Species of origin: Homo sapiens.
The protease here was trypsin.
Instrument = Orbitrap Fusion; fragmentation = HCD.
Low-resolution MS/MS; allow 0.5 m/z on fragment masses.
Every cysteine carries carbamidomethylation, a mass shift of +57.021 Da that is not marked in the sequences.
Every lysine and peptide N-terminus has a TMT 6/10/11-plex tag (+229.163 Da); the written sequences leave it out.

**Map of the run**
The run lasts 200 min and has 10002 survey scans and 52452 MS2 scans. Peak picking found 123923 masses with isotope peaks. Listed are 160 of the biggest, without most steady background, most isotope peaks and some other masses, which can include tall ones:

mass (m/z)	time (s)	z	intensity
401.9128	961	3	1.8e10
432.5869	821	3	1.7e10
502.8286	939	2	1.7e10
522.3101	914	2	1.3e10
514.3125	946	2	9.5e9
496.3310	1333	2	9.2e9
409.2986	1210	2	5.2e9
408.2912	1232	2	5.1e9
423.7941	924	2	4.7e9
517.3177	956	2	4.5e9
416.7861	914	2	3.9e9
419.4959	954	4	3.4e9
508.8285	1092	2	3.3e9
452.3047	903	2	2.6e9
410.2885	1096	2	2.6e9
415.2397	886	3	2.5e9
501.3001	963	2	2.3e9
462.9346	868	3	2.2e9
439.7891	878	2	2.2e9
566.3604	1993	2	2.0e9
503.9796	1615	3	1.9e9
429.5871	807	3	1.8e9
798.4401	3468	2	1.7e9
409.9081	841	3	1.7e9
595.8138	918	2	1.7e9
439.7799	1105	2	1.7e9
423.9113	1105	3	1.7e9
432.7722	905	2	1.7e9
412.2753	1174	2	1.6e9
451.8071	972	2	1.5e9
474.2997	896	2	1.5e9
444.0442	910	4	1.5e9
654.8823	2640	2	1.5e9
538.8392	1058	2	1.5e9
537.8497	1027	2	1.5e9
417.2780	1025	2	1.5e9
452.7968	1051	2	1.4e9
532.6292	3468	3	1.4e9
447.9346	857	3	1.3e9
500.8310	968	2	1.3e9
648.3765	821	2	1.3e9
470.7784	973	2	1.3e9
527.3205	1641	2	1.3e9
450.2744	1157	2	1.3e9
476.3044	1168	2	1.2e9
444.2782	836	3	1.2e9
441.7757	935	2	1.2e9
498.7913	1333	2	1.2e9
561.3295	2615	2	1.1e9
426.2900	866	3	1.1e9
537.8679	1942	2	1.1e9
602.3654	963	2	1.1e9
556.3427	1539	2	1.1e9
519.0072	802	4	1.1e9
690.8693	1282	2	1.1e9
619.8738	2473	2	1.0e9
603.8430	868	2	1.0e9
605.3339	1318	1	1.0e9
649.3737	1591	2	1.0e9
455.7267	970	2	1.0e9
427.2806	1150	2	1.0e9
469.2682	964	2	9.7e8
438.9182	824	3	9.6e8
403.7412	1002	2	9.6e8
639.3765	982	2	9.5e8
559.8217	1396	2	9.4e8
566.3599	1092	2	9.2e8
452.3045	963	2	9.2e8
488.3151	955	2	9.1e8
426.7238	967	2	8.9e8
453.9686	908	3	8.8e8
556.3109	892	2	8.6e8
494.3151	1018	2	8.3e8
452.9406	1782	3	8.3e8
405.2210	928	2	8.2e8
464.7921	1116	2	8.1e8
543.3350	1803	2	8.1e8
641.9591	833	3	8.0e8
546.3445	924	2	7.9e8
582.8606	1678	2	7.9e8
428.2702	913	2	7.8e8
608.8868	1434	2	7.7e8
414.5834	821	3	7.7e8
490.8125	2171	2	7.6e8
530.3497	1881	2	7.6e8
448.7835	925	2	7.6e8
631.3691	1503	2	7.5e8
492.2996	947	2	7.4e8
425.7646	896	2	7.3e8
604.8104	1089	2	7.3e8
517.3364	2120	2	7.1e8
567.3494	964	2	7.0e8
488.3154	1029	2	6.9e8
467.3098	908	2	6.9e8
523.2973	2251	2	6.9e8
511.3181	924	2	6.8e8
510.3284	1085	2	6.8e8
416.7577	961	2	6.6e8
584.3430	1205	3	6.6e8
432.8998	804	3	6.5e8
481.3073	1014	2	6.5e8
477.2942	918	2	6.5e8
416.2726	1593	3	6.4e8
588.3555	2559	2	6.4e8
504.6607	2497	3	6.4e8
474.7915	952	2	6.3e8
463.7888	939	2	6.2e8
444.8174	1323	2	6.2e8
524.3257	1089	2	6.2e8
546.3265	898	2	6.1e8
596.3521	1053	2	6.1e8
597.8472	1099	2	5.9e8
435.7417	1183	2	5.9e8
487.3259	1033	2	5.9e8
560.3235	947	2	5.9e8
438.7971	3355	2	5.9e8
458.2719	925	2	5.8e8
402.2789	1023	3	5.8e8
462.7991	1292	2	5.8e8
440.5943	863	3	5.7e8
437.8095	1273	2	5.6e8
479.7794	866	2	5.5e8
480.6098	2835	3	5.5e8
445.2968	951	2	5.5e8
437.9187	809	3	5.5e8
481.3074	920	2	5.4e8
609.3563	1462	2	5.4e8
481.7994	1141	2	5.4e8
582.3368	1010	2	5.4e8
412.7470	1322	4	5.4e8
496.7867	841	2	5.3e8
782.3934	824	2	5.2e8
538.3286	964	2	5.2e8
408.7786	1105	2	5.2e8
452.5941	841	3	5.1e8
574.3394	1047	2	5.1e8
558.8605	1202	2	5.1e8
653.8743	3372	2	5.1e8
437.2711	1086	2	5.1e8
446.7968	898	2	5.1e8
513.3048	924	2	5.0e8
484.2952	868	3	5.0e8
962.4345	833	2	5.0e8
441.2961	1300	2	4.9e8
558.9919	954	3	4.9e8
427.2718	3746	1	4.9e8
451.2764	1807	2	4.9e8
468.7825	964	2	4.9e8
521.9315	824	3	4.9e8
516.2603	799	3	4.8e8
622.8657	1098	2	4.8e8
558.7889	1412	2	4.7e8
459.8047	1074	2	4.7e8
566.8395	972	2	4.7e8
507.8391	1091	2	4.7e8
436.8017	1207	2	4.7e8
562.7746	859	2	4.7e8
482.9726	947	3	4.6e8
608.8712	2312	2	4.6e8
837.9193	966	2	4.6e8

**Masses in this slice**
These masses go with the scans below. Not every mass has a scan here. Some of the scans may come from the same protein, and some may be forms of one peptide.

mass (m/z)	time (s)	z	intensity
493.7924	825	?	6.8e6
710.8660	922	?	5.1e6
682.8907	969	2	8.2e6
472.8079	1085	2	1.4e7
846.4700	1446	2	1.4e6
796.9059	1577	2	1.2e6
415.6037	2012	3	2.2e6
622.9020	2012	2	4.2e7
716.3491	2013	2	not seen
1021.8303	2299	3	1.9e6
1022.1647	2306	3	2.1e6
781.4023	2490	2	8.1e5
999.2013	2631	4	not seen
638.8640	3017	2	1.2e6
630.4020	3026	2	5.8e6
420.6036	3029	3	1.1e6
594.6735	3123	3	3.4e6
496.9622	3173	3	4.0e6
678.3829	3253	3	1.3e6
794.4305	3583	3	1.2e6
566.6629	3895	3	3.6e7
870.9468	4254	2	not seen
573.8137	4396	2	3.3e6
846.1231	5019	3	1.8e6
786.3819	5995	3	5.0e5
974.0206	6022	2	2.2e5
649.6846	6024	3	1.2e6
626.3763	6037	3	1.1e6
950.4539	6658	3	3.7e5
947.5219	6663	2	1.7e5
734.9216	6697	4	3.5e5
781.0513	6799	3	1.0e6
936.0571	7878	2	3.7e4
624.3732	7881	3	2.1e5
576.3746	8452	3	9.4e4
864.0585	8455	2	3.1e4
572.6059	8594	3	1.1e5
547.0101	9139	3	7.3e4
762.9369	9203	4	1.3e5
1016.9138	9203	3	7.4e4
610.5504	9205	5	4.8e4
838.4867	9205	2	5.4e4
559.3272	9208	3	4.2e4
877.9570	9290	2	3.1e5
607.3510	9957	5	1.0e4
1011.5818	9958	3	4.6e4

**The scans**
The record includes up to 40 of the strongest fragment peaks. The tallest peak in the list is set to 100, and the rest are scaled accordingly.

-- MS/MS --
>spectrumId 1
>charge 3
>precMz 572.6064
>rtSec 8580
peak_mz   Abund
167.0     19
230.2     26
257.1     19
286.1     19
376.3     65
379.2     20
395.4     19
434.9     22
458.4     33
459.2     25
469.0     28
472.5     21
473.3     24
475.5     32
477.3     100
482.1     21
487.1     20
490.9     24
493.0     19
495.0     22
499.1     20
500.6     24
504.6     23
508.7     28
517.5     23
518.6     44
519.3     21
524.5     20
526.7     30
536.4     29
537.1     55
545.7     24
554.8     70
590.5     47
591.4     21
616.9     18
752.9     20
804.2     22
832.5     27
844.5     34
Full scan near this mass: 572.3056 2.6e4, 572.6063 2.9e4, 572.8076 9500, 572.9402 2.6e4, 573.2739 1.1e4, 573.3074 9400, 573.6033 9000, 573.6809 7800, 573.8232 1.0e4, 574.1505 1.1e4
Fragment assignments: -
Matches: unassigned

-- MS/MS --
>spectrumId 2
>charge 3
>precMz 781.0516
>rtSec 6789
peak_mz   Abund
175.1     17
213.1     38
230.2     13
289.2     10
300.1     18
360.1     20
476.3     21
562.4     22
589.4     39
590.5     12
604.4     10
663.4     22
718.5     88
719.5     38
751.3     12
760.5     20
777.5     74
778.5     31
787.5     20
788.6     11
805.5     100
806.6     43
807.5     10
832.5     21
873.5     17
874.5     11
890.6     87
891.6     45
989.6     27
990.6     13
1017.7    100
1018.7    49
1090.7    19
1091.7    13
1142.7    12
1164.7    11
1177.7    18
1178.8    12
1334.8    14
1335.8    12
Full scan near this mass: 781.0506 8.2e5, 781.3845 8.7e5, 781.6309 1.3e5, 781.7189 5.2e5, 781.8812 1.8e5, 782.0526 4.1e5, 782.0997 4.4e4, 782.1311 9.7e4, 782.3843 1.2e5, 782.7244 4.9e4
Fragment assignments:
ion	m/z
y1	175.1
y2	289.2
y4	562.4
y5	663.4
y6	777.5
y7	890.6
y8	989.6
y9	1090.7
y10	1177.7
b2	476.3
b4	718.5
b5	805.5
b7	1017.7
b8	1164.7
y7-NH3	873.5
b5-H2O	787.5
b10-H2O	1334.8
b3 or y10++	589.4
b4 isotope	719.5
y6 isotope	778.5
b5-H2O isotope	788.6
b5 isotope	806.6
y7-NH3 isotope	874.5
y7 isotope	891.6
y8 isotope	990.6
b7 isotope	1018.7
y9 isotope	1091.7
y10 isotope	1178.8
b10-H2O isotope	1335.8
Matches:
1) DMLESPDFSTVLNTCLNR (prob. 0.99)
Protein: Peroxisomal biogenesis factor 3 (PEX3, P56589)

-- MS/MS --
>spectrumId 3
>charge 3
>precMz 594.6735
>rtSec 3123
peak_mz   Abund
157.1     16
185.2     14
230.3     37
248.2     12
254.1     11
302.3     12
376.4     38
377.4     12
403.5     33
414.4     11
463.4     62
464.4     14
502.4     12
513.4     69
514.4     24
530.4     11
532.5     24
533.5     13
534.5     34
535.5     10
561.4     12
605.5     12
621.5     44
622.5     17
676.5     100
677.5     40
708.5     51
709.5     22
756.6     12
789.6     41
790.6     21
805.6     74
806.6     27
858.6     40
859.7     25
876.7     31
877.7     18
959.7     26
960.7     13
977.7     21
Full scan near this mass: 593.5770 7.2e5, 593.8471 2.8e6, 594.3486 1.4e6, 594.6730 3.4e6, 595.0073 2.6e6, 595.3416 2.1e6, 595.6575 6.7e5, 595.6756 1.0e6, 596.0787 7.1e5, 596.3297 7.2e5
Fragment assignments:
ion	m/z
y1	376.4
y2	463.4
y3	534.5
y4	621.5
y5	708.5
y6	805.6
y6++	403.5
b2	414.4
b3	513.4
b4	676.5
b5	789.6
b6	876.7
b7	977.7
b6-H2O	858.6
b7-H2O	959.7
y1 isotope	377.4
y2 isotope	464.4
b3 isotope	514.4
y3 isotope	535.5
y4 isotope	622.5
b4 isotope	677.5
y5 isotope	709.5
b5 isotope	790.6
y6 isotope	806.6
b6-H2O isotope	859.7
b6 isotope	877.7
b7-H2O isotope	960.7
Matches:
1) PSVYLSTPSSASK (prob. 0.99)
Protein: CD2-associated protein (CD2AP, Q9Y5K6)

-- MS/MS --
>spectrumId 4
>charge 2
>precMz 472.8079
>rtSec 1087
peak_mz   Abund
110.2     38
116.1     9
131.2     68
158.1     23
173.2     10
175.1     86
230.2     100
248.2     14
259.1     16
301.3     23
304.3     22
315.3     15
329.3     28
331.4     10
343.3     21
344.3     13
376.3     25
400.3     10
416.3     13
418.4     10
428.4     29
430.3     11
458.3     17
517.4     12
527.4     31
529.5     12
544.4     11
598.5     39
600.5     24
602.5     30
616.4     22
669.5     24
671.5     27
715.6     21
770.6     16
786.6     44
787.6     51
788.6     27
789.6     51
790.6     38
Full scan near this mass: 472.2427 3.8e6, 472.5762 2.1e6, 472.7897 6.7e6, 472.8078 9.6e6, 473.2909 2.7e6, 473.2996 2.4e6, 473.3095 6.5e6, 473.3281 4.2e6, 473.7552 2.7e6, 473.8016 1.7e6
Fragment assignments:
ion	m/z
y1	175.1
y4	418.4
y5	517.4
y6	616.4
b1	329.3
b2	428.4
b3	527.4
b4	598.5
b5	669.5
b6	770.6
y1-NH3	158.1
a1	301.3
y2-NH3 or y5++	259.1
y4-H2O or a2	400.3
Matches:
1) VVVAATR (prob. 0.85)
Protein: Nicastrin (NCSTN, Q92542)

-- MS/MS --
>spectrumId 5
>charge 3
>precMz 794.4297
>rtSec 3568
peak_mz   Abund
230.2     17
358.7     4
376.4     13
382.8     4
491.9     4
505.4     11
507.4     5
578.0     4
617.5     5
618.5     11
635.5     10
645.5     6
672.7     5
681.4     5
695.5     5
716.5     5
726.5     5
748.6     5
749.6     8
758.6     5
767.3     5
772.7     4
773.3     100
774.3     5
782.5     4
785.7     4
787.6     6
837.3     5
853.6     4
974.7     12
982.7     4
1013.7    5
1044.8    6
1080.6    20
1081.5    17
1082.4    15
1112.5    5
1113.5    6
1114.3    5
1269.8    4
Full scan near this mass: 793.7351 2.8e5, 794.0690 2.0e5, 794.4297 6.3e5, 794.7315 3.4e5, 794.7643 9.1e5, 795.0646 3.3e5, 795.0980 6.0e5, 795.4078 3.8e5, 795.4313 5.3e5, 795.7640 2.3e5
Fragment assignments:
ion	m/z
y1	376.4
y2	507.4
y4	748.6
y6	974.7
b5	645.5
b6	716.5
b7	787.6
b12-H2O++	695.5
Matches:
1) SGTGIAAM(ox)SVMRPEQIMK (prob. 0.45)
2) SGTGIAAMSVM(ox)RPEQIMK (prob. 0.45)
Protein: V-type proton ATPase 16 kDa proteolipid subunit c (ATP6V0C, P27449)

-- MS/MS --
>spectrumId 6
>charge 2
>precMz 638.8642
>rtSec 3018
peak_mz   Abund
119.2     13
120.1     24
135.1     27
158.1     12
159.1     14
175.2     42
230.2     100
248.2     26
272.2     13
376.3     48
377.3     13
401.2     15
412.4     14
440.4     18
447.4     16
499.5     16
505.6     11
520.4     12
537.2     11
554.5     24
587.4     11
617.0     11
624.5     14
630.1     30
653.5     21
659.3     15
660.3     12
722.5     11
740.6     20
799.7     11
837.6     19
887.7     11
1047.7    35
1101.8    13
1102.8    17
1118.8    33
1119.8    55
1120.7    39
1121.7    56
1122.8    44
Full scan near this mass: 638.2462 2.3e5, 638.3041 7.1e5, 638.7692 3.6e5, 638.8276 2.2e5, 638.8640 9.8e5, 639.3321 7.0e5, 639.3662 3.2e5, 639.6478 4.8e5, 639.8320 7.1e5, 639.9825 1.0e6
Fragment assignments:
ion	m/z
y1	175.2
y5	624.5
y7	837.6
b2	440.4
b3	554.5
b4	653.5
b5	740.6
b6	887.7
b8	1102.8
y1-NH3	158.1
y2-NH3	272.2
y4-NH3	520.4
b5-H2O	722.5
a2	412.4
p-H2O++	630.1
imm F	120.1
Matches:
1) PLNVSFTNR (prob. 0.99)
Protein: Myc proto-oncogene protein (MYC, P01106)

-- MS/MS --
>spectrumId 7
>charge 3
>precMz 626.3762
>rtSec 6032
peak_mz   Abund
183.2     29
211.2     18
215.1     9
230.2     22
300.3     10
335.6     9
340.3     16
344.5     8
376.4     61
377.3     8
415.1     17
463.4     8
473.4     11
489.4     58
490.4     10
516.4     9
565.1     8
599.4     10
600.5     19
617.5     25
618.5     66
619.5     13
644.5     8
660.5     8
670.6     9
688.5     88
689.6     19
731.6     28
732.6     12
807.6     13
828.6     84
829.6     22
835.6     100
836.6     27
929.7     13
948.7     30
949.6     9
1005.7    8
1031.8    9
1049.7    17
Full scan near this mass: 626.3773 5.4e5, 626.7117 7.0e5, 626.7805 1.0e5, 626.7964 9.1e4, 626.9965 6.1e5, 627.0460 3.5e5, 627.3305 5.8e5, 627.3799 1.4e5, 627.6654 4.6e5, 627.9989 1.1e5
Fragment assignments:
ion	m/z
y1	376.4
y2	489.4
y3	618.5
y4	731.6
y5	828.6
y5++	415.1
y6	929.7
b3	516.4
b4	617.5
b5	688.5
b6	835.6
b7	948.7
b8	1049.7
b4-H2O	599.4
b9-H2O++	565.1
a5	660.5
y3-H2O or b4-NH3	600.5
y1 isotope	377.3
y2 isotope	490.4
y3 isotope	619.5
b5 isotope	689.6
y4 isotope	732.6
y5 isotope	829.6
b6 isotope	836.6
b7 isotope	949.6
Matches:
1) ANTTAFLTPLEIK (prob. 0.99)
Protein: CD2-associated protein (CD2AP, Q9Y5K6)

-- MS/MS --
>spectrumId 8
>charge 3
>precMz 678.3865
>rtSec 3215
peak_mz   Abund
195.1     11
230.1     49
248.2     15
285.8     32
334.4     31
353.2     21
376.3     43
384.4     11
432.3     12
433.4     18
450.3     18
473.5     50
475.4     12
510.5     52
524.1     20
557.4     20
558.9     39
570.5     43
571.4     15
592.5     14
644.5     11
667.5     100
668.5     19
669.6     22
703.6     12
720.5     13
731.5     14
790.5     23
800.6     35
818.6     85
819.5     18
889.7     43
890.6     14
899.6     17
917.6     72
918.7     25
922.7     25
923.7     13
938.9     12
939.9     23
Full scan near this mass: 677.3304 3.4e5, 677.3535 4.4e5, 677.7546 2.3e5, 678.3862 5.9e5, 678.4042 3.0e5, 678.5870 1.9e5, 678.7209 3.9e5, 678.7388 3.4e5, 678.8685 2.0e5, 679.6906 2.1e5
Fragment assignments:
ion	m/z
y1	376.3
y2	473.5
y3	570.5
y3++	285.8
y4	667.5
y4++	334.4
y7	922.7
y8++	510.5
y9++	558.9
b2	384.4
b4	644.5
b5	731.5
b6	818.6
b7	917.6
b6-H2O	800.6
b7-H2O	899.6
a6	790.5
a7	889.7
y3 isotope	571.4
y4 isotope	668.5
b6 isotope	819.5
b7 isotope	918.7
y7 isotope	923.7
Matches:
1) PGPYSSVPPPSAPPPK (prob. 0.99)
Protein: Nucleolar and coiled-body phosphoprotein 1 (NOLC1, Q14978)

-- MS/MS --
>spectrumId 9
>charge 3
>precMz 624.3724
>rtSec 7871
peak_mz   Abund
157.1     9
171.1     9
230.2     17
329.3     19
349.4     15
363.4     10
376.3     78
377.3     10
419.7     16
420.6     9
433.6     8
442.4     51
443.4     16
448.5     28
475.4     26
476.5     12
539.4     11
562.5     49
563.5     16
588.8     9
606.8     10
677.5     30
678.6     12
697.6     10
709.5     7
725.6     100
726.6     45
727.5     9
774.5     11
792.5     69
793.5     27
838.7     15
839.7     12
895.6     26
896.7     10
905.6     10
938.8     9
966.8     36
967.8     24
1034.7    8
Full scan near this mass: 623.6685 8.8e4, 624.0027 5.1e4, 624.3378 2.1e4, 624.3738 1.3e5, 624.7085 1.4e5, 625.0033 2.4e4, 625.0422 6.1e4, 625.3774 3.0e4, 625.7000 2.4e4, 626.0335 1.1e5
Fragment assignments:
ion	m/z
y1	376.3
y2	475.4
y3	562.5
y4	677.5
y5	792.5
y6	905.6
b1	329.3
b2	442.4
b3	539.4
b4	725.6
b4++	363.4
b5	838.7
b6	895.6
b6++	448.5
b7	966.8
y5-H2O	774.5
a4	697.6
y1 isotope	377.3
b2 isotope	443.4
y3 isotope	563.5
y4 isotope	678.6
b4 isotope	726.6
y5 isotope	793.5
b6 isotope	896.7
b7 isotope	967.8
Matches:
1) VLPWLGAIDDSVK (prob. 0.99)
Protein: TATA-binding protein-associated factor 172 (BTAF1, O14981)

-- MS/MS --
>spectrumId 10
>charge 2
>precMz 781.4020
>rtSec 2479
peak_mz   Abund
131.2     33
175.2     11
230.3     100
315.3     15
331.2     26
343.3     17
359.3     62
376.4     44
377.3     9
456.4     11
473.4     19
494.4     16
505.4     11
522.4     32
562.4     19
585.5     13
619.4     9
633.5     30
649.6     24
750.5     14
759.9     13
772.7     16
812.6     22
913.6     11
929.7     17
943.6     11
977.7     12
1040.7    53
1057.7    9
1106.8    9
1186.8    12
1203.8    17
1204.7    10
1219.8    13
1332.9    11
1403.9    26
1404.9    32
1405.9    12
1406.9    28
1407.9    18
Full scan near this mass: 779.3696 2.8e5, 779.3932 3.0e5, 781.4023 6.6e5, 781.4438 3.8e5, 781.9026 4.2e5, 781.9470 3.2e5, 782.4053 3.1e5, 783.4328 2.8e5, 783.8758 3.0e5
Fragment assignments:
ion	m/z
y1	376.4
y2	505.4
y3	562.4
y4	649.6
y5	812.6
y6	943.6
y7	1040.7
y8	1203.8
b1	359.3
b2	522.4
b3	619.4
b4	750.5
b5	913.6
b7	1057.7
a1	331.2
a2	494.4
b8 or y8-NH3	1186.8
p-H2O++	772.7
y1 isotope	377.3
y8 isotope	1204.7
Matches:
1) EYPMYSGEK (prob. 0.99)
Protein: All-trans-retinol 13,14-reductase (RETSAT, Q6NUM9)

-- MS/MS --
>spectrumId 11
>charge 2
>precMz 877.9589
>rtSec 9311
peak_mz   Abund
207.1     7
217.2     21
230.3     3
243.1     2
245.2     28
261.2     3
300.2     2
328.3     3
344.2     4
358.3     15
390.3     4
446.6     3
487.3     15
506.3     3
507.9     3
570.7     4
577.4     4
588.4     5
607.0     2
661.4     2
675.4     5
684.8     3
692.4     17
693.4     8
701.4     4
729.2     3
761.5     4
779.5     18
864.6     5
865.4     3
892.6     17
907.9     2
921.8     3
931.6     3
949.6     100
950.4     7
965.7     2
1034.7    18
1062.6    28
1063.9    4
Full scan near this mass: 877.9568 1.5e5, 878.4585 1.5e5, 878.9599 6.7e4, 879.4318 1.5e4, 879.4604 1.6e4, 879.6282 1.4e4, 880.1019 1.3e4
Fragment assignments:
ion	m/z
y2	207.1
y6	693.4
b2	506.3
b3	577.4
b4	692.4
b5	779.5
b6	892.6
b7	949.6
b8	1062.6
b5-H2O	761.5
b7-H2O	931.6
a6	864.6
a8	1034.7
Matches:
1) EFADSLGIPFLETS (prob. 0.99)
Protein: Ras-related protein Rab-1A (RAB1A, P62820) (or a close relative)

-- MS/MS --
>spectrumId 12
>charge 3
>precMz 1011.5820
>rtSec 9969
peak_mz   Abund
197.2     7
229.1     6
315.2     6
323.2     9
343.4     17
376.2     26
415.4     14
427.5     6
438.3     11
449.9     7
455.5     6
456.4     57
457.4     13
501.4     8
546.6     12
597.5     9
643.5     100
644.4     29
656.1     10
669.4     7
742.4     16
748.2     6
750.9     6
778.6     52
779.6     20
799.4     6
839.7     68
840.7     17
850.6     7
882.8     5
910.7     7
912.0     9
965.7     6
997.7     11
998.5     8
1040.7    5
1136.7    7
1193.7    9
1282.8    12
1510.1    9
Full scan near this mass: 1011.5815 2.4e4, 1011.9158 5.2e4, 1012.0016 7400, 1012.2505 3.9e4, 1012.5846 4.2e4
Fragment assignments:
ion	m/z
y1	376.2
y3	546.6
y4	643.5
y5	742.4
y6	839.7
y7	910.7
y8	997.7
b1	343.4
b2	456.4
b5	778.6
b12	1510.1
b6++ or b2-H2O	438.3
b2 isotope	457.4
y4 isotope	644.4
b5 isotope	779.6
y6 isotope	840.7
Matches:
1) IIPPQPMEGLGFLDALNSAPVPGIK (prob. 0.90)
Protein: Serine/threonine-protein phosphatase 1 regulatory subunit 10 (PPP1R10, Q96QC0)

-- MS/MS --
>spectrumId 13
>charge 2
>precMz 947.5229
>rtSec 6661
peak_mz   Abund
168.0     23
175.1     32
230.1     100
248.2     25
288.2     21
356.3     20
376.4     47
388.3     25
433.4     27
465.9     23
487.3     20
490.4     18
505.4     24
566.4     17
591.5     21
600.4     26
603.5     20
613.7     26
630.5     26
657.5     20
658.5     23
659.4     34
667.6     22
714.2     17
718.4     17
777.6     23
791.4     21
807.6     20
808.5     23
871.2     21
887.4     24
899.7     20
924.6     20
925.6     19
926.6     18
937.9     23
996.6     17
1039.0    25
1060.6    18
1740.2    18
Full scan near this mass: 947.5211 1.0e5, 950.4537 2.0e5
Fragment assignments:
ion	m/z
y1	376.4
y2	433.4
y4	591.5
y5	777.6
y6	924.6
b3	658.5
b5	899.7
a1	388.3
a3	630.5
Matches:
1) WNQLQAFWGTGK (prob. 0.99)
Protein: Nucleoporin p54 (NUP54, Q7Z3B4)

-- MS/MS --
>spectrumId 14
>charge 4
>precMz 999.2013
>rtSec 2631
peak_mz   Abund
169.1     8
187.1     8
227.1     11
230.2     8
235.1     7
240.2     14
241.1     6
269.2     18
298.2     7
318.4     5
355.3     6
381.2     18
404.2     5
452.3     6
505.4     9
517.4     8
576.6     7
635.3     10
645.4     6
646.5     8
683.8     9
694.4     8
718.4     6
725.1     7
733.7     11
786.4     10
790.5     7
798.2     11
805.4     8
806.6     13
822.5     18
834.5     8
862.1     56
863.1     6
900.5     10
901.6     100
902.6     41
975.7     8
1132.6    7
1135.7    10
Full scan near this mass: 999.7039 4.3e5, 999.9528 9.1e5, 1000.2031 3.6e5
Fragment assignments:
ion	m/z
y2	187.1
y4	355.3
b6	786.4
b7	901.6
b9	1135.7
b11++	683.8
b13++	798.2
b14++	862.1
y2-H2O	169.1
y3-H2O	240.2
y5-NH3	452.3
y9-NH3	822.5
b7 isotope	902.6
Matches:
1) NAGNAEDPHTETQQPEATAAATSNPSSM(ox)TDTPGNPAAP (prob. 0.60)
Protein: BAG family molecular chaperone regulator 3 (BAG3, O95817), if the peptide is right

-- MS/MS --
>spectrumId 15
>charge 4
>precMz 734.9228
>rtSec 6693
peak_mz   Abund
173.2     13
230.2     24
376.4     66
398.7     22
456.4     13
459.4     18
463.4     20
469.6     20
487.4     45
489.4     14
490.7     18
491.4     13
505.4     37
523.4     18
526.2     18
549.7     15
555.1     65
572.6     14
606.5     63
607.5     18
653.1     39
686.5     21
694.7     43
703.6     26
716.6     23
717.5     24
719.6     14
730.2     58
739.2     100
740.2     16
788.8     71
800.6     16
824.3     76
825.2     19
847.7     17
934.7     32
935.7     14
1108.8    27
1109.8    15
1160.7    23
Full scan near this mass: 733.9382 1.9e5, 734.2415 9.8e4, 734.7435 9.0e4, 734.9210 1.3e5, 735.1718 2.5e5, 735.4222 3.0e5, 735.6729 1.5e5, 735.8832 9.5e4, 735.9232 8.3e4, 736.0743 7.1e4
Fragment assignments:
ion	m/z
y1	376.4
y2	505.4
y3	606.5
y5	847.7
y6	934.7
b2	489.4
b5++	398.7
b8	1108.8
b8++	555.1
b10++	653.1
b11++	703.6
b12++	739.2
b13++	788.8
b14++	824.3
y2-H2O	487.4
y4-H2O	716.6
y4-NH3	717.5
y9-NH3	1160.7
y3 isotope	607.5
y6 isotope	935.7
b8 isotope	1109.8
Matches:
1) MQLHGIAQPVTAVALATASLQTEK (prob. 0.99)
Protein: GA-binding protein alpha chain (GABPA, Q06546)

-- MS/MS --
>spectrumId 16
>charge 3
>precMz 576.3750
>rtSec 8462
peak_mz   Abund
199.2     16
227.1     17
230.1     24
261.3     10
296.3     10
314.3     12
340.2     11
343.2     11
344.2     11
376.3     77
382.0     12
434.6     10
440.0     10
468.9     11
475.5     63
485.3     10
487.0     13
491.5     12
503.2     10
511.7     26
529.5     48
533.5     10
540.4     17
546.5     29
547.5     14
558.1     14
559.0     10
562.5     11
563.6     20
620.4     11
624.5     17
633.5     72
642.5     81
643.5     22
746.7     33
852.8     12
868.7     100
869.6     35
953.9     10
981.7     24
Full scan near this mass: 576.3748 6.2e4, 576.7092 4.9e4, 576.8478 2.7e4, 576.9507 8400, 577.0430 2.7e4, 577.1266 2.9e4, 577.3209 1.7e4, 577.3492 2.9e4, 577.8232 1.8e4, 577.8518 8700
Fragment assignments:
ion	m/z
y1	376.3
y2	475.5
y3	546.5
y4	633.5
y5	746.7
b1	343.2
b3	529.5
b4	642.5
b6	868.7
b7	981.7
b7++	491.5
b4-H2O	624.5
y3 isotope	547.5
b6 isotope	869.6
Matches:
1) LVSIPELLSAVK (prob. 0.99)
Protein: Ubiquitin carboxyl-terminal hydrolase 24 (USP24, Q9UPU5)

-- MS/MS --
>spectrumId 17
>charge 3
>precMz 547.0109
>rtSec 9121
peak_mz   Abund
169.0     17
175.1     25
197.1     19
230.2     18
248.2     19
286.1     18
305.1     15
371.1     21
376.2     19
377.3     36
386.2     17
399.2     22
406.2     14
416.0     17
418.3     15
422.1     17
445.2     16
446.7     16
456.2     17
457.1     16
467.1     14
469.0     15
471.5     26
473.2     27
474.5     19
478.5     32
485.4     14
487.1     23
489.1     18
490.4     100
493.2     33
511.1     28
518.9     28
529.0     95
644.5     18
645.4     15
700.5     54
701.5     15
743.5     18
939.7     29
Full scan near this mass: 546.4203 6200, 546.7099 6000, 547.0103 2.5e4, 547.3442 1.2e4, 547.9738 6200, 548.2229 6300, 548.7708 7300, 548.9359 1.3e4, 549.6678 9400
Fragment assignments:
ion	m/z
y1	175.1
y5	644.5
y6	743.5
y7++	422.1
y8	939.7
b1	377.3
b2	490.4
b4	700.5
b4 isotope	701.5
Matches:
1) FLPLPVVQLLDR (prob. 0.99)
Protein: All-trans-retinol 13,14-reductase (RETSAT, Q6NUM9)

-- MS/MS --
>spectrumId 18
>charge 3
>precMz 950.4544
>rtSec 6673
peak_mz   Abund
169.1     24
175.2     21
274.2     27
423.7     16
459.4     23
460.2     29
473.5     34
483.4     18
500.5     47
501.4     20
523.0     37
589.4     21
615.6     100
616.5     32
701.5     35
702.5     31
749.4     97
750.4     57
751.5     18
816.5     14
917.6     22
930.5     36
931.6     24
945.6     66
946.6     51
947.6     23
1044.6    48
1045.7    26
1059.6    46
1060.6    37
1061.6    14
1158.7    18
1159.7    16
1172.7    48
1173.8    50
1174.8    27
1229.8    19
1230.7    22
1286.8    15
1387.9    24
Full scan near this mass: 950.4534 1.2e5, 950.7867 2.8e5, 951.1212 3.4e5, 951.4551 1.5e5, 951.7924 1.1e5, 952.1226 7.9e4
Fragment assignments:
ion	m/z
y1	175.2
y2	274.2
y4	500.5
y6	701.5
y7	816.5
y8	930.5
y9	1059.6
y10	1172.7
b2	460.2
b3	589.4
b4	749.4
b6	945.6
b6++	473.5
b7	1044.6
b7++	523.0
b8	1158.7
b9	1229.8
b9++	615.6
y4-NH3	483.4
a6	917.6
y4 isotope	501.4
b4 isotope	750.4
y8 isotope	931.6
b6 isotope	946.6
b7 isotope	1045.7
y9 isotope	1060.6
Matches:
1) DDECPVVNAYATLIENDSNPEVR (prob. 0.99)
Protein: Condensin complex subunit 3 (NCAPG, Q9BPX3)

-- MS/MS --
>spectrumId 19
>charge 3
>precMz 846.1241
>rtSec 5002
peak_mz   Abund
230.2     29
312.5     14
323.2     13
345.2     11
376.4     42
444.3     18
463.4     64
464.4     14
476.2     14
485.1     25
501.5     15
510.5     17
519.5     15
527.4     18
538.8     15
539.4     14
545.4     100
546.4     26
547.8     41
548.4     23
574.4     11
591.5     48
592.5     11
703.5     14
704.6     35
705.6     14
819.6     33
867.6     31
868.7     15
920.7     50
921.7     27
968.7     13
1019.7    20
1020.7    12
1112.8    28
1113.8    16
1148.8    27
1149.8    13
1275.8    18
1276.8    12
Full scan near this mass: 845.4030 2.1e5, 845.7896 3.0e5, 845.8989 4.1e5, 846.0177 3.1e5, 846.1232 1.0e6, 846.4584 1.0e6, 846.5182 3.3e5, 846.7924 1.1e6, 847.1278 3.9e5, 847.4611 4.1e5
Fragment assignments:
ion	m/z
y1	376.4
y2	463.4
y3	591.5
y4	704.6
y5	819.6
y6	920.7
y7	1019.7
y7++	510.5
y8	1148.8
b2	444.3
b3	545.4
b6	867.6
b7	968.7
b7++	485.1
b9	1112.8
b10	1275.8
y3-NH3	574.4
b3-H2O	527.4
b9-H2O++	547.8
y2 isotope	464.4
b3 isotope	546.4
y3 isotope	592.5
y4 isotope	705.6
b6 isotope	868.7
y6 isotope	921.7
y7 isotope	1020.7
b9 isotope	1113.8
y8 isotope	1149.8
b10 isotope	1276.8
Matches:
1) DVTPPQTSGYIEVTDLQSK (prob. 0.99)
Protein: von Willebrand factor A domain-containing protein 8 (VWA8, A3KMH1)

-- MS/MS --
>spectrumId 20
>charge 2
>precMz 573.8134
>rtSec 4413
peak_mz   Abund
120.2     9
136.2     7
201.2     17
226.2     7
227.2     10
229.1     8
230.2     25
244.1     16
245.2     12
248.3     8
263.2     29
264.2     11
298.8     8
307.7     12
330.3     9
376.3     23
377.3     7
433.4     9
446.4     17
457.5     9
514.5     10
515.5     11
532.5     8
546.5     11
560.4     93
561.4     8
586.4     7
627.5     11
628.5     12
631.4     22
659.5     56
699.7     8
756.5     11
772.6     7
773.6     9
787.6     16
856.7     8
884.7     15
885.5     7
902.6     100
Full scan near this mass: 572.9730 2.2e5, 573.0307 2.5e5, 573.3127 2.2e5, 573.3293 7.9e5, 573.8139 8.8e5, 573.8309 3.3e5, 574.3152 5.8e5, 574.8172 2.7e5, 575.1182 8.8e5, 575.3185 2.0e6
Fragment assignments:
ion	m/z
b2	446.4
b3	560.4
b4	659.5
b5	787.6
b6	902.6
y2-H2O	227.2
a3	532.5
a4	631.4
b3 isotope	561.4
Matches:
1) SENVQDLL (prob. 0.98)
Protein: Heat shock cognate 71 kDa protein (HSPA8, P11142) (or a close relative)

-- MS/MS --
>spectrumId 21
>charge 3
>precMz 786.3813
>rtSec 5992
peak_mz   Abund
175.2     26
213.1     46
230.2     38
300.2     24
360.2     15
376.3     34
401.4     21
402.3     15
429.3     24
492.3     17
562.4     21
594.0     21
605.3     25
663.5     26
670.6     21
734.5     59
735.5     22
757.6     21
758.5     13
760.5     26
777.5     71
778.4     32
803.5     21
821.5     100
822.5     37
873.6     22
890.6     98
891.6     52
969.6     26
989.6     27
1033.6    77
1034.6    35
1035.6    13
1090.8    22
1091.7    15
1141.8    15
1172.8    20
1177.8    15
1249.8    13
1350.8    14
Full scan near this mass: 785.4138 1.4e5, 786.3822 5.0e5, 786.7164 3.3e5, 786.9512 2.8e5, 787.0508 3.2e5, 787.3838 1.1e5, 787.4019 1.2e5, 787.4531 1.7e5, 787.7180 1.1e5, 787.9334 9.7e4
Compared with scan 2, this peptide measures about 15.99 Da heavier. Shared peaks include scan 2's y1, y4, y5, y6, y7, y8, y9 and y10. Shifted by that mass: scan 2's b2 to 492.3, b5 to 821.5, b7 to 1033.6.
Fragment assignments:
ion	m/z
y1	175.2
y4	562.4
y5	663.5
y6	777.5
y7	890.6
y8	989.6
y9	1090.8
y10	1177.8
b2	492.3
b3	605.3
b5	821.5
b7	1033.6
y7-NH3	873.6
b9-H2O	1249.8
b10-H2O	1350.8
b15-H2O++	969.6
b4 or b11++	734.5
b5-H2O or y14-H2O++	803.5
y6 isotope	778.4
b5 isotope	822.5
y7 isotope	891.6
b7 isotope	1034.6
y9 isotope	1091.7
Matches:
1) DM(ox)LESPDFSTVLNTCLNR (prob. 0.99)
Protein: Peroxisomal biogenesis factor 3 (PEX3, P56589)

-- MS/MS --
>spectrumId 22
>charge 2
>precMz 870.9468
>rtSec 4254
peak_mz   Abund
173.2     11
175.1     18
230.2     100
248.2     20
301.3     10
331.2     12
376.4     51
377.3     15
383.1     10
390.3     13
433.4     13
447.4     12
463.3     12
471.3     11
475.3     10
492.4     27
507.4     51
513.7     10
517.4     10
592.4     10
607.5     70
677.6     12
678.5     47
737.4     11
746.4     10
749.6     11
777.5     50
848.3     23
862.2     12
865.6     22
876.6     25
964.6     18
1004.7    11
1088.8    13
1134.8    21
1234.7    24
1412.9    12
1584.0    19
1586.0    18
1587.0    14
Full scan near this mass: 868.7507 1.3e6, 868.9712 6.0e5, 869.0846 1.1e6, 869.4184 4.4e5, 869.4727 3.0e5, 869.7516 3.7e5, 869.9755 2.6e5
Fragment assignments:
ion	m/z
y1	376.4
y2	507.4
y4	737.4
y5	865.6
y5++	433.4
y6	964.6
y8	1134.8
b1	377.3
b2	492.4
b3	607.5
b4	678.5
b5	777.5
b6	876.6
b7	1004.7
b9	1234.7
b2-NH3	475.3
p-H2O++	862.2
Matches:
1) FDDAVVQS(fo)DMK (prob. 0.90)
Protein: Heat shock cognate 71 kDa protein (HSPA8, P11142)

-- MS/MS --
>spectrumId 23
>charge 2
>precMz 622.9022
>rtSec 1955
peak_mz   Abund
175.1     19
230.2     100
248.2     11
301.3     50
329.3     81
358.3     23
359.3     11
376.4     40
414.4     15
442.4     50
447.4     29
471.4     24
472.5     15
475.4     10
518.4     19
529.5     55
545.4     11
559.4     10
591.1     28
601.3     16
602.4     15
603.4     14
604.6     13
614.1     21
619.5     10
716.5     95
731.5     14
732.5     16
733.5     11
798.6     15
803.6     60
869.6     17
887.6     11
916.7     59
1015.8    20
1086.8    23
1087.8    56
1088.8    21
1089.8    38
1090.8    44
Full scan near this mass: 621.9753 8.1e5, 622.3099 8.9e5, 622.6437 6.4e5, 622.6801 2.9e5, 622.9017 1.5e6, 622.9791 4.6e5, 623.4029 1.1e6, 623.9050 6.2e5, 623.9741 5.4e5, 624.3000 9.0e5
Fragment assignments:
ion	m/z
y1	376.4
y2	447.4
y3	518.4
y4	619.5
y5	716.5
y6	803.6
y7	916.7
b1	329.3
b2	442.4
b3	529.5
b6	798.6
b7	869.6
y1-H2O	358.3
a1	301.3
a2	414.4
p-H2O++	614.1
Matches:
1) VLSPTAAK (prob. 0.99)
Protein: Serine/threonine-protein phosphatase 1 regulatory subunit 10 (PPP1R10, Q96QC0)

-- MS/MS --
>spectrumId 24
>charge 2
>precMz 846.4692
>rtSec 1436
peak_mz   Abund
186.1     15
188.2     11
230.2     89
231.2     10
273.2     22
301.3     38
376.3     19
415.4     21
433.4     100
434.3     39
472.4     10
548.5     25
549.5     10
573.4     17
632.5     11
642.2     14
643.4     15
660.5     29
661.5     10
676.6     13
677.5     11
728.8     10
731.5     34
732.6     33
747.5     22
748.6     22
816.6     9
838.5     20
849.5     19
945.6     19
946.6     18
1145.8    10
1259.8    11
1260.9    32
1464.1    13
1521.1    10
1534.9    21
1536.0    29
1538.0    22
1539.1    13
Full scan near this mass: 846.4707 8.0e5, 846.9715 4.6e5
Fragment assignments:
ion	m/z
y1	376.3
y2	433.4
y3	548.5
y4	676.6
y5	747.5
b1	301.3
b2	415.4
b3	472.4
b4	573.4
b5	660.5
b6	731.5
b8	945.6
b11	1259.8
y11-NH3	1260.9
b5-NH3	643.4
a1	273.2
a5	632.5
y2 isotope	434.3
y3 isotope	549.5
b5 isotope	661.5
Matches:
1) ANGTSALTAQN(deam)GK (prob. 0.98)
Protein: Nucleolar and coiled-body phosphoprotein 1 (NOLC1, Q14978)

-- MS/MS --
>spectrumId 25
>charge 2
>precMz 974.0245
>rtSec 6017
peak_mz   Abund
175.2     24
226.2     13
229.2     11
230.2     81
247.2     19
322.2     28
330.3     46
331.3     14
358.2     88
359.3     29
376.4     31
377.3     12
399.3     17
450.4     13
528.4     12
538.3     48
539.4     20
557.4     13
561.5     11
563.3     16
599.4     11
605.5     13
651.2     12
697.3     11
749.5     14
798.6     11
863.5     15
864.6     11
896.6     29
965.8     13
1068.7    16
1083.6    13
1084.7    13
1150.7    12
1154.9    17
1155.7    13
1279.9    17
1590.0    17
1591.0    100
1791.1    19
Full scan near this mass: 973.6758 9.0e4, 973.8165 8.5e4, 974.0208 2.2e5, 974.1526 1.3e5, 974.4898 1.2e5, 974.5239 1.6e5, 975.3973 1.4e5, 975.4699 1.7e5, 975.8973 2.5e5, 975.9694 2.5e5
Fragment assignments:
ion	m/z
y1	175.2
y2	322.2
y4	538.3
y10	1150.7
y14	1590.0
b1	358.2
b8	1068.7
a1	330.3
a3	528.4
b1 isotope	359.3
Matches:
1) QPTLQAAELIDSEFR (prob. 0.90)
Protein: TATA-binding protein-associated factor 172 (BTAF1, O14981)

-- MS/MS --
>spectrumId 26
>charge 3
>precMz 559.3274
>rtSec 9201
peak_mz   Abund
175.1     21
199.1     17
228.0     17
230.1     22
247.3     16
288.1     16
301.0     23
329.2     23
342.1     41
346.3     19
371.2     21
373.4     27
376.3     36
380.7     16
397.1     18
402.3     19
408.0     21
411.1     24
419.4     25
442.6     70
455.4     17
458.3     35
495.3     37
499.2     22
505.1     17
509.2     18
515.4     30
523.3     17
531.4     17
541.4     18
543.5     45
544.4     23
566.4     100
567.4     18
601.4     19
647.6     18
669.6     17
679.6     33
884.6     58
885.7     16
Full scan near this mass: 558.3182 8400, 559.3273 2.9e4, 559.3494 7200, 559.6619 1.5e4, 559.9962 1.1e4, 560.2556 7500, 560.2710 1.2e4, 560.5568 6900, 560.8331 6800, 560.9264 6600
Fragment assignments:
ion	m/z
y1	175.1
y3	419.4
y4	566.4
y5	679.6
y6++	397.1
b1	329.2
b3	543.5
b6	884.6
y3-NH3	402.3
a3	515.4
b2 or b6++	442.6
b6 isotope	885.7
Matches:
1) VITPEDLLFLMR (prob. 0.99)
Protein: Transcription initiation protein SPT3 homolog (SUPT3H, O75486)

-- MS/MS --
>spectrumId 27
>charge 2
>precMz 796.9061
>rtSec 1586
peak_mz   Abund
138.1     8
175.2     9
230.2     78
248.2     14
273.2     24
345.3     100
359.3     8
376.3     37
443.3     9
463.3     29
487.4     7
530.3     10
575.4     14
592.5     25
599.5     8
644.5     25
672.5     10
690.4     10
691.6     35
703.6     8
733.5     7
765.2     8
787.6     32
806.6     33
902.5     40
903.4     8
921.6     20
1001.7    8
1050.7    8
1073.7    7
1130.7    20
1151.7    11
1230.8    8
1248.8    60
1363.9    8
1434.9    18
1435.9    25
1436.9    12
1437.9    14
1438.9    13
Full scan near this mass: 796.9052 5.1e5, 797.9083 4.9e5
Fragment assignments:
ion	m/z
y1	376.3
y2	463.3
y3	592.5
y4	691.6
y5	806.6
y6	921.6
y7	1050.7
y8	1151.7
y9	1248.8
b1	345.3
b4	672.5
b6	902.5
b7	1001.7
b8	1130.7
y1-NH3	359.3
y3-NH3	575.4
y9-H2O	1230.8
a4	644.5
b6 isotope	903.4
Matches:
1) DPTEDDVESK (prob. 0.99)
Protein: Transcriptional repressor p66-alpha (GATAD2A, Q86YP4)

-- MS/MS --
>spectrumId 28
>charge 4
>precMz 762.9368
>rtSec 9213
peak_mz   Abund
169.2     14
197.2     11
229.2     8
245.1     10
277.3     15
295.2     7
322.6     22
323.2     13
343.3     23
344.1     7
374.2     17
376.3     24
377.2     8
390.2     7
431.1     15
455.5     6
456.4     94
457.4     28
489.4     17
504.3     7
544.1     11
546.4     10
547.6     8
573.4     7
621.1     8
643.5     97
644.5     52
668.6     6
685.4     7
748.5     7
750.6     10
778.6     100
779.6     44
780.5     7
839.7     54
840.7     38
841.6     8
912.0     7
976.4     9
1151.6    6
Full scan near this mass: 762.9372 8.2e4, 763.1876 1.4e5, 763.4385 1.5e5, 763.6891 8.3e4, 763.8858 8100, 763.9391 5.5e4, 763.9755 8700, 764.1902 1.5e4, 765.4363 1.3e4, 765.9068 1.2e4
Relative to scan 12, this peptide measures about 15.99 Da heavier. The peaks in common include that scan's b1, b2, b5, y1, y3, y4 and y6.
Fragment assignments:
ion	m/z
y1	376.3
y2	489.4
y3	546.4
y4	643.5
y4++	322.6
y6	839.7
b1	343.3
b2	456.4
b3++	277.3
b5	778.6
b8	1151.6
a5	750.6
y1 isotope	377.2
b2 isotope	457.4
y4 isotope	644.5
b5 isotope	779.6
y6 isotope	840.7
Matches:
1) IIPPQPM(ox)EGLGFLDALNSAPVPGIK (prob. 0.90)
Protein: Serine/threonine-protein phosphatase 1 regulatory subunit 10 (PPP1R10, Q96QC0)

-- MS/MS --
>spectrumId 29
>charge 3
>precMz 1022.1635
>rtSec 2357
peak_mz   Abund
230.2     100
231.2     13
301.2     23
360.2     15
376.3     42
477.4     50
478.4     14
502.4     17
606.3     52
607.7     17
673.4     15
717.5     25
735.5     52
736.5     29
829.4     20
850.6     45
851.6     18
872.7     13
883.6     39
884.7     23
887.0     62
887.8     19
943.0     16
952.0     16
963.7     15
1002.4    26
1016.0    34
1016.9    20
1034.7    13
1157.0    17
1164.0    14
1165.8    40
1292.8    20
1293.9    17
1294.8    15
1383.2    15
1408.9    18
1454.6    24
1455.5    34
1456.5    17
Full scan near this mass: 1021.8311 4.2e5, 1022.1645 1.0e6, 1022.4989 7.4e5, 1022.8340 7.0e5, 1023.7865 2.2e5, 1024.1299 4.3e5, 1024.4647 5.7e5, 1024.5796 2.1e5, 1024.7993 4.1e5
Fragment assignments:
ion	m/z
y1	376.3
y2	477.4
y3	606.3
y4	735.5
y5	850.6
y6	963.7
y7	1034.7
y9	1292.8
b1	301.2
b3	502.4
b5	673.4
b14++	829.4
b15++	887.0
b17++	1016.0
b20++	1165.8
y4-H2O	717.5
b7-NH3	883.6
a2	360.2
a7	872.7
y2 isotope	478.4
y4 isotope	736.5
y5 isotope	851.6
b7-NH3 isotope	884.7
y9 isotope	1293.9
Matches:
1) ASNGNARPETVTN(deam)DDEEALDEETK (prob. 0.65)
2) ASNGNARPETVTNDDEEALDEETK picked at isotope +1 (prob. 0.05)
Protein: RNA-binding protein 25 (RBM25, P49756), if the peptide is right

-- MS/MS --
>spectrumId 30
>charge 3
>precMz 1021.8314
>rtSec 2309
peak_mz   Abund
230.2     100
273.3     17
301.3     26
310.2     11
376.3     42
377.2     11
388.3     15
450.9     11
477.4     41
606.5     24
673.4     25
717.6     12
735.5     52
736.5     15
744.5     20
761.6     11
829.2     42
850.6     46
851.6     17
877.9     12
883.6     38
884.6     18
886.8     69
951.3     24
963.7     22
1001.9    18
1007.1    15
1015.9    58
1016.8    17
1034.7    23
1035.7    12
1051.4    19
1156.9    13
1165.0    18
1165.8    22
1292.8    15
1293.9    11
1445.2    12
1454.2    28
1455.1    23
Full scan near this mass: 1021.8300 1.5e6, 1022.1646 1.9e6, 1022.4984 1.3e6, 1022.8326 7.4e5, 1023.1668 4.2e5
Fragment assignments:
ion	m/z
y1	376.3
y2	477.4
y3	606.5
y4	735.5
y5	850.6
y6	963.7
y7	1034.7
y9	1292.8
b1	301.3
b2	388.3
b5	673.4
b6	744.5
b7++	450.9
b14++	829.2
b15++	886.8
b16++	951.3
b18++	1051.4
b20++	1165.0
y4-H2O	717.6
b7-NH3	883.6
a1	273.3
y1 isotope	377.2
y4 isotope	736.5
y5 isotope	851.6
b7-NH3 isotope	884.6
y7 isotope	1035.7
y9 isotope	1293.9
Matches:
1) ASNGNARPETVTNDDEEALDEETK (prob. 0.99)
Protein: RNA-binding protein 25 (RBM25, P49756)

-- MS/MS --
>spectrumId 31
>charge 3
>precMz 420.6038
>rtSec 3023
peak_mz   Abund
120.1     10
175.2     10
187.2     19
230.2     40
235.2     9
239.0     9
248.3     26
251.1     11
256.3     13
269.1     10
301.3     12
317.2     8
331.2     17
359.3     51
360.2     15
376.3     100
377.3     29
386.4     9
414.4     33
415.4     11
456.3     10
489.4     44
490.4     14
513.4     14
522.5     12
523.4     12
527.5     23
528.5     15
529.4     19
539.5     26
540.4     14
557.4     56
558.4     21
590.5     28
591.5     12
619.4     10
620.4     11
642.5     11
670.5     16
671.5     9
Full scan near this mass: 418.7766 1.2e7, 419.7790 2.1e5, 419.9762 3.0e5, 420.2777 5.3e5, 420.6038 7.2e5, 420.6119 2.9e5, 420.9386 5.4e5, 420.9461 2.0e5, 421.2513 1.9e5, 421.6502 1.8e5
Fragment assignments:
ion	m/z
y1	376.3
y2	489.4
y3	590.5
b1	359.3
b2	456.3
b3	557.4
b4	670.5
b5++	386.4
a1	331.2
a3	529.4
b1 isotope	360.2
y1 isotope	377.3
y2 isotope	490.4
b3 isotope	558.4
y3 isotope	591.5
b4 isotope	671.5
Matches:
1) EPTLTLK (prob. 0.90)
2) EPTLTIK (prob. 0.10)
Protein: Spermatid perinuclear RNA-binding protein (STRBP, Q96SI9) (or a close relative)

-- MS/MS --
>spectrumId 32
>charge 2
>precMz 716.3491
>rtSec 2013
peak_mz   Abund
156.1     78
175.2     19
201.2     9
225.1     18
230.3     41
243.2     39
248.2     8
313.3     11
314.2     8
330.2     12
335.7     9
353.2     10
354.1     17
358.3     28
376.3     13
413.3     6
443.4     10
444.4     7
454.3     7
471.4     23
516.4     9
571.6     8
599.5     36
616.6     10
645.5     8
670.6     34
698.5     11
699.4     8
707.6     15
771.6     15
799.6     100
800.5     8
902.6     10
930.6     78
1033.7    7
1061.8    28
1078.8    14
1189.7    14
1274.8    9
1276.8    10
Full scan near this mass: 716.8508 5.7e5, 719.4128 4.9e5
Fragment assignments:
ion	m/z
y1	156.1
y2	243.2
b1	358.3
b2	471.4
b3	599.5
b4	670.6
b5	799.6
b6	930.6
b7	1061.8
b8	1189.7
b9	1276.8
b2-NH3	454.3
a1	330.2
a2	443.4
a3	571.6
a5	771.6
a6	902.6
a7	1033.7
p-H2O++	707.6
b5 isotope	800.5
Matches:
1) QLQAEMMQSH (prob. 0.99)
Protein: von Willebrand factor A domain-containing protein 8 (VWA8, A3KMH1)

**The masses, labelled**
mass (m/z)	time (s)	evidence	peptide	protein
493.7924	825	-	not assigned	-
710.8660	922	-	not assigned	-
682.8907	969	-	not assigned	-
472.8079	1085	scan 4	VVVAATR	NCSTN
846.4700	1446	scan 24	ANGTSALTAQN(deam)GK	NOLC1
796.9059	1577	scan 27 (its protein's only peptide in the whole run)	DPTEDDVESK	GATAD2A (rests on one peptide)
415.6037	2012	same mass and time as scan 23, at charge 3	VLSPTAAK	PPP1R10
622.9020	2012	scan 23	VLSPTAAK	PPP1R10
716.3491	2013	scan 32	QLQAEMMQSH	VWA8
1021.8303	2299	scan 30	ASNGNARPETVTNDDEEALDEETK	RBM25
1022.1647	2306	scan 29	ASNGNARPETVTN(deam)DDEEALDEETK (uncertain)	RBM25, if the peptide is right
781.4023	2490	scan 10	EYPMYSGEK	RETSAT
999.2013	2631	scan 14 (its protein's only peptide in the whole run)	NAGNAEDPHTETQQPEATAAATSNPSSM(ox)TDTPGNPAAP (uncertain)	BAG3, if the peptide is right (rests on one peptide)
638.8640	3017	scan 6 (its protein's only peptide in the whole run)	PLNVSFTNR	MYC (rests on one peptide)
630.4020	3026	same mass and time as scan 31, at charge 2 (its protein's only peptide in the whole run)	EPTLTLK	STRBP (or a close relative) (rests on one peptide)
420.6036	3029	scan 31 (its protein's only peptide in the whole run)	EPTLTLK	STRBP (or a close relative) (rests on one peptide)
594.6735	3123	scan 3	PSVYLSTPSSASK	CD2AP
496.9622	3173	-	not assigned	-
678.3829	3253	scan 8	PGPYSSVPPPSAPPPK	NOLC1
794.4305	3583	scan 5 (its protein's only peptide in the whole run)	SGTGIAAM(ox)SVMRPEQIMK (site uncertain)	ATP6V0C (rests on one peptide)
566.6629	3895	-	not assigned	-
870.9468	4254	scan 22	FDDAVVQS(fo)DMK	HSPA8
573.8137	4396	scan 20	SENVQDLL	HSPA8 (or a close relative)
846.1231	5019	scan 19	DVTPPQTSGYIEVTDLQSK	VWA8
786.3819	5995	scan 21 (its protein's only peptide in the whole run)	DM(ox)LESPDFSTVLNTCLNR	PEX3 (rests on one peptide)
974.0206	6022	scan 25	QPTLQAAELIDSEFR	BTAF1
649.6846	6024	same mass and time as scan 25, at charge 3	QPTLQAAELIDSEFR	BTAF1
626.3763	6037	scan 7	ANTTAFLTPLEIK	CD2AP
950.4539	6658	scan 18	DDECPVVNAYATLIENDSNPEVR	NCAPG
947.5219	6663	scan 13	WNQLQAFWGTGK	NUP54
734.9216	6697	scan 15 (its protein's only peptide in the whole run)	MQLHGIAQPVTAVALATASLQTEK	GABPA (rests on one peptide)
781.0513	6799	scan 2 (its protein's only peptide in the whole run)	DMLESPDFSTVLNTCLNR	PEX3 (rests on one peptide)
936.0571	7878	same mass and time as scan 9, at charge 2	VLPWLGAIDDSVK	BTAF1
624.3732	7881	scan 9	VLPWLGAIDDSVK	BTAF1
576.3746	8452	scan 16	LVSIPELLSAVK	USP24
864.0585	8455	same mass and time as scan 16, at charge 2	LVSIPELLSAVK	USP24
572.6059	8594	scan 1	not assigned	-
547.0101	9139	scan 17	FLPLPVVQLLDR	RETSAT
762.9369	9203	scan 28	IIPPQPM(ox)EGLGFLDALNSAPVPGIK	PPP1R10
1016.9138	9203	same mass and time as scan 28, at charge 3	IIPPQPM(ox)EGLGFLDALNSAPVPGIK	PPP1R10
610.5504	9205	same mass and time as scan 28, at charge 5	IIPPQPM(ox)EGLGFLDALNSAPVPGIK	PPP1R10
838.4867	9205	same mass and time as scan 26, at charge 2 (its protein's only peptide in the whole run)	VITPEDLLFLMR	SUPT3H (rests on one peptide)
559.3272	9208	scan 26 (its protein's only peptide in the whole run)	VITPEDLLFLMR	SUPT3H (rests on one peptide)
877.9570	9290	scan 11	EFADSLGIPFLETS	RAB1A (or a close relative)
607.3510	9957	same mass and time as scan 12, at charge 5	IIPPQPMEGLGFLDALNSAPVPGIK	PPP1R10
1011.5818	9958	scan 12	IIPPQPMEGLGFLDALNSAPVPGIK	PPP1R10

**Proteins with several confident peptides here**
- Scans 3 and 7: 2 peptides of CD2-associated protein (CD2AP, Q9Y5K6). These scans cover residues 545-570 of its 639 residues.
- Scans 8 and 24: 2 peptides of Nucleolar and coiled-body phosphoprotein 1 (NOLC1, Q14978). These scans cover residues 286-301 and 546-558 of its 699 residues.
- Scans 9 and 25: 2 peptides of TATA-binding protein-associated factor 172 (BTAF1, O14981). These scans cover residues 187-201 and 1149-1161 of its 1849 residues.
- Scans 10 and 17: 2 peptides of All-trans-retinol 13,14-reductase (RETSAT, Q6NUM9). These scans cover residues 166-174 and 213-224 of its 610 residues.
- Scans 12, 23 and 28: 2 peptides of Serine/threonine-protein phosphatase 1 regulatory subunit 10 (PPP1R10, Q96QC0). These scans cover residues 280-304 and 311-318 of its 940 residues.
- Scans 19 and 32: 2 peptides of von Willebrand factor A domain-containing protein 8 (VWA8, A3KMH1). These scans cover residues 429-438 and 1443-1461 of its 1905 residues.
- Scans 20 and 22: 2 peptides of Heat shock cognate 71 kDa protein (HSPA8, P11142). These scans cover residues 78-88 and 385-392 of its 646 residues. 1 of the peptides could also come from a close relative.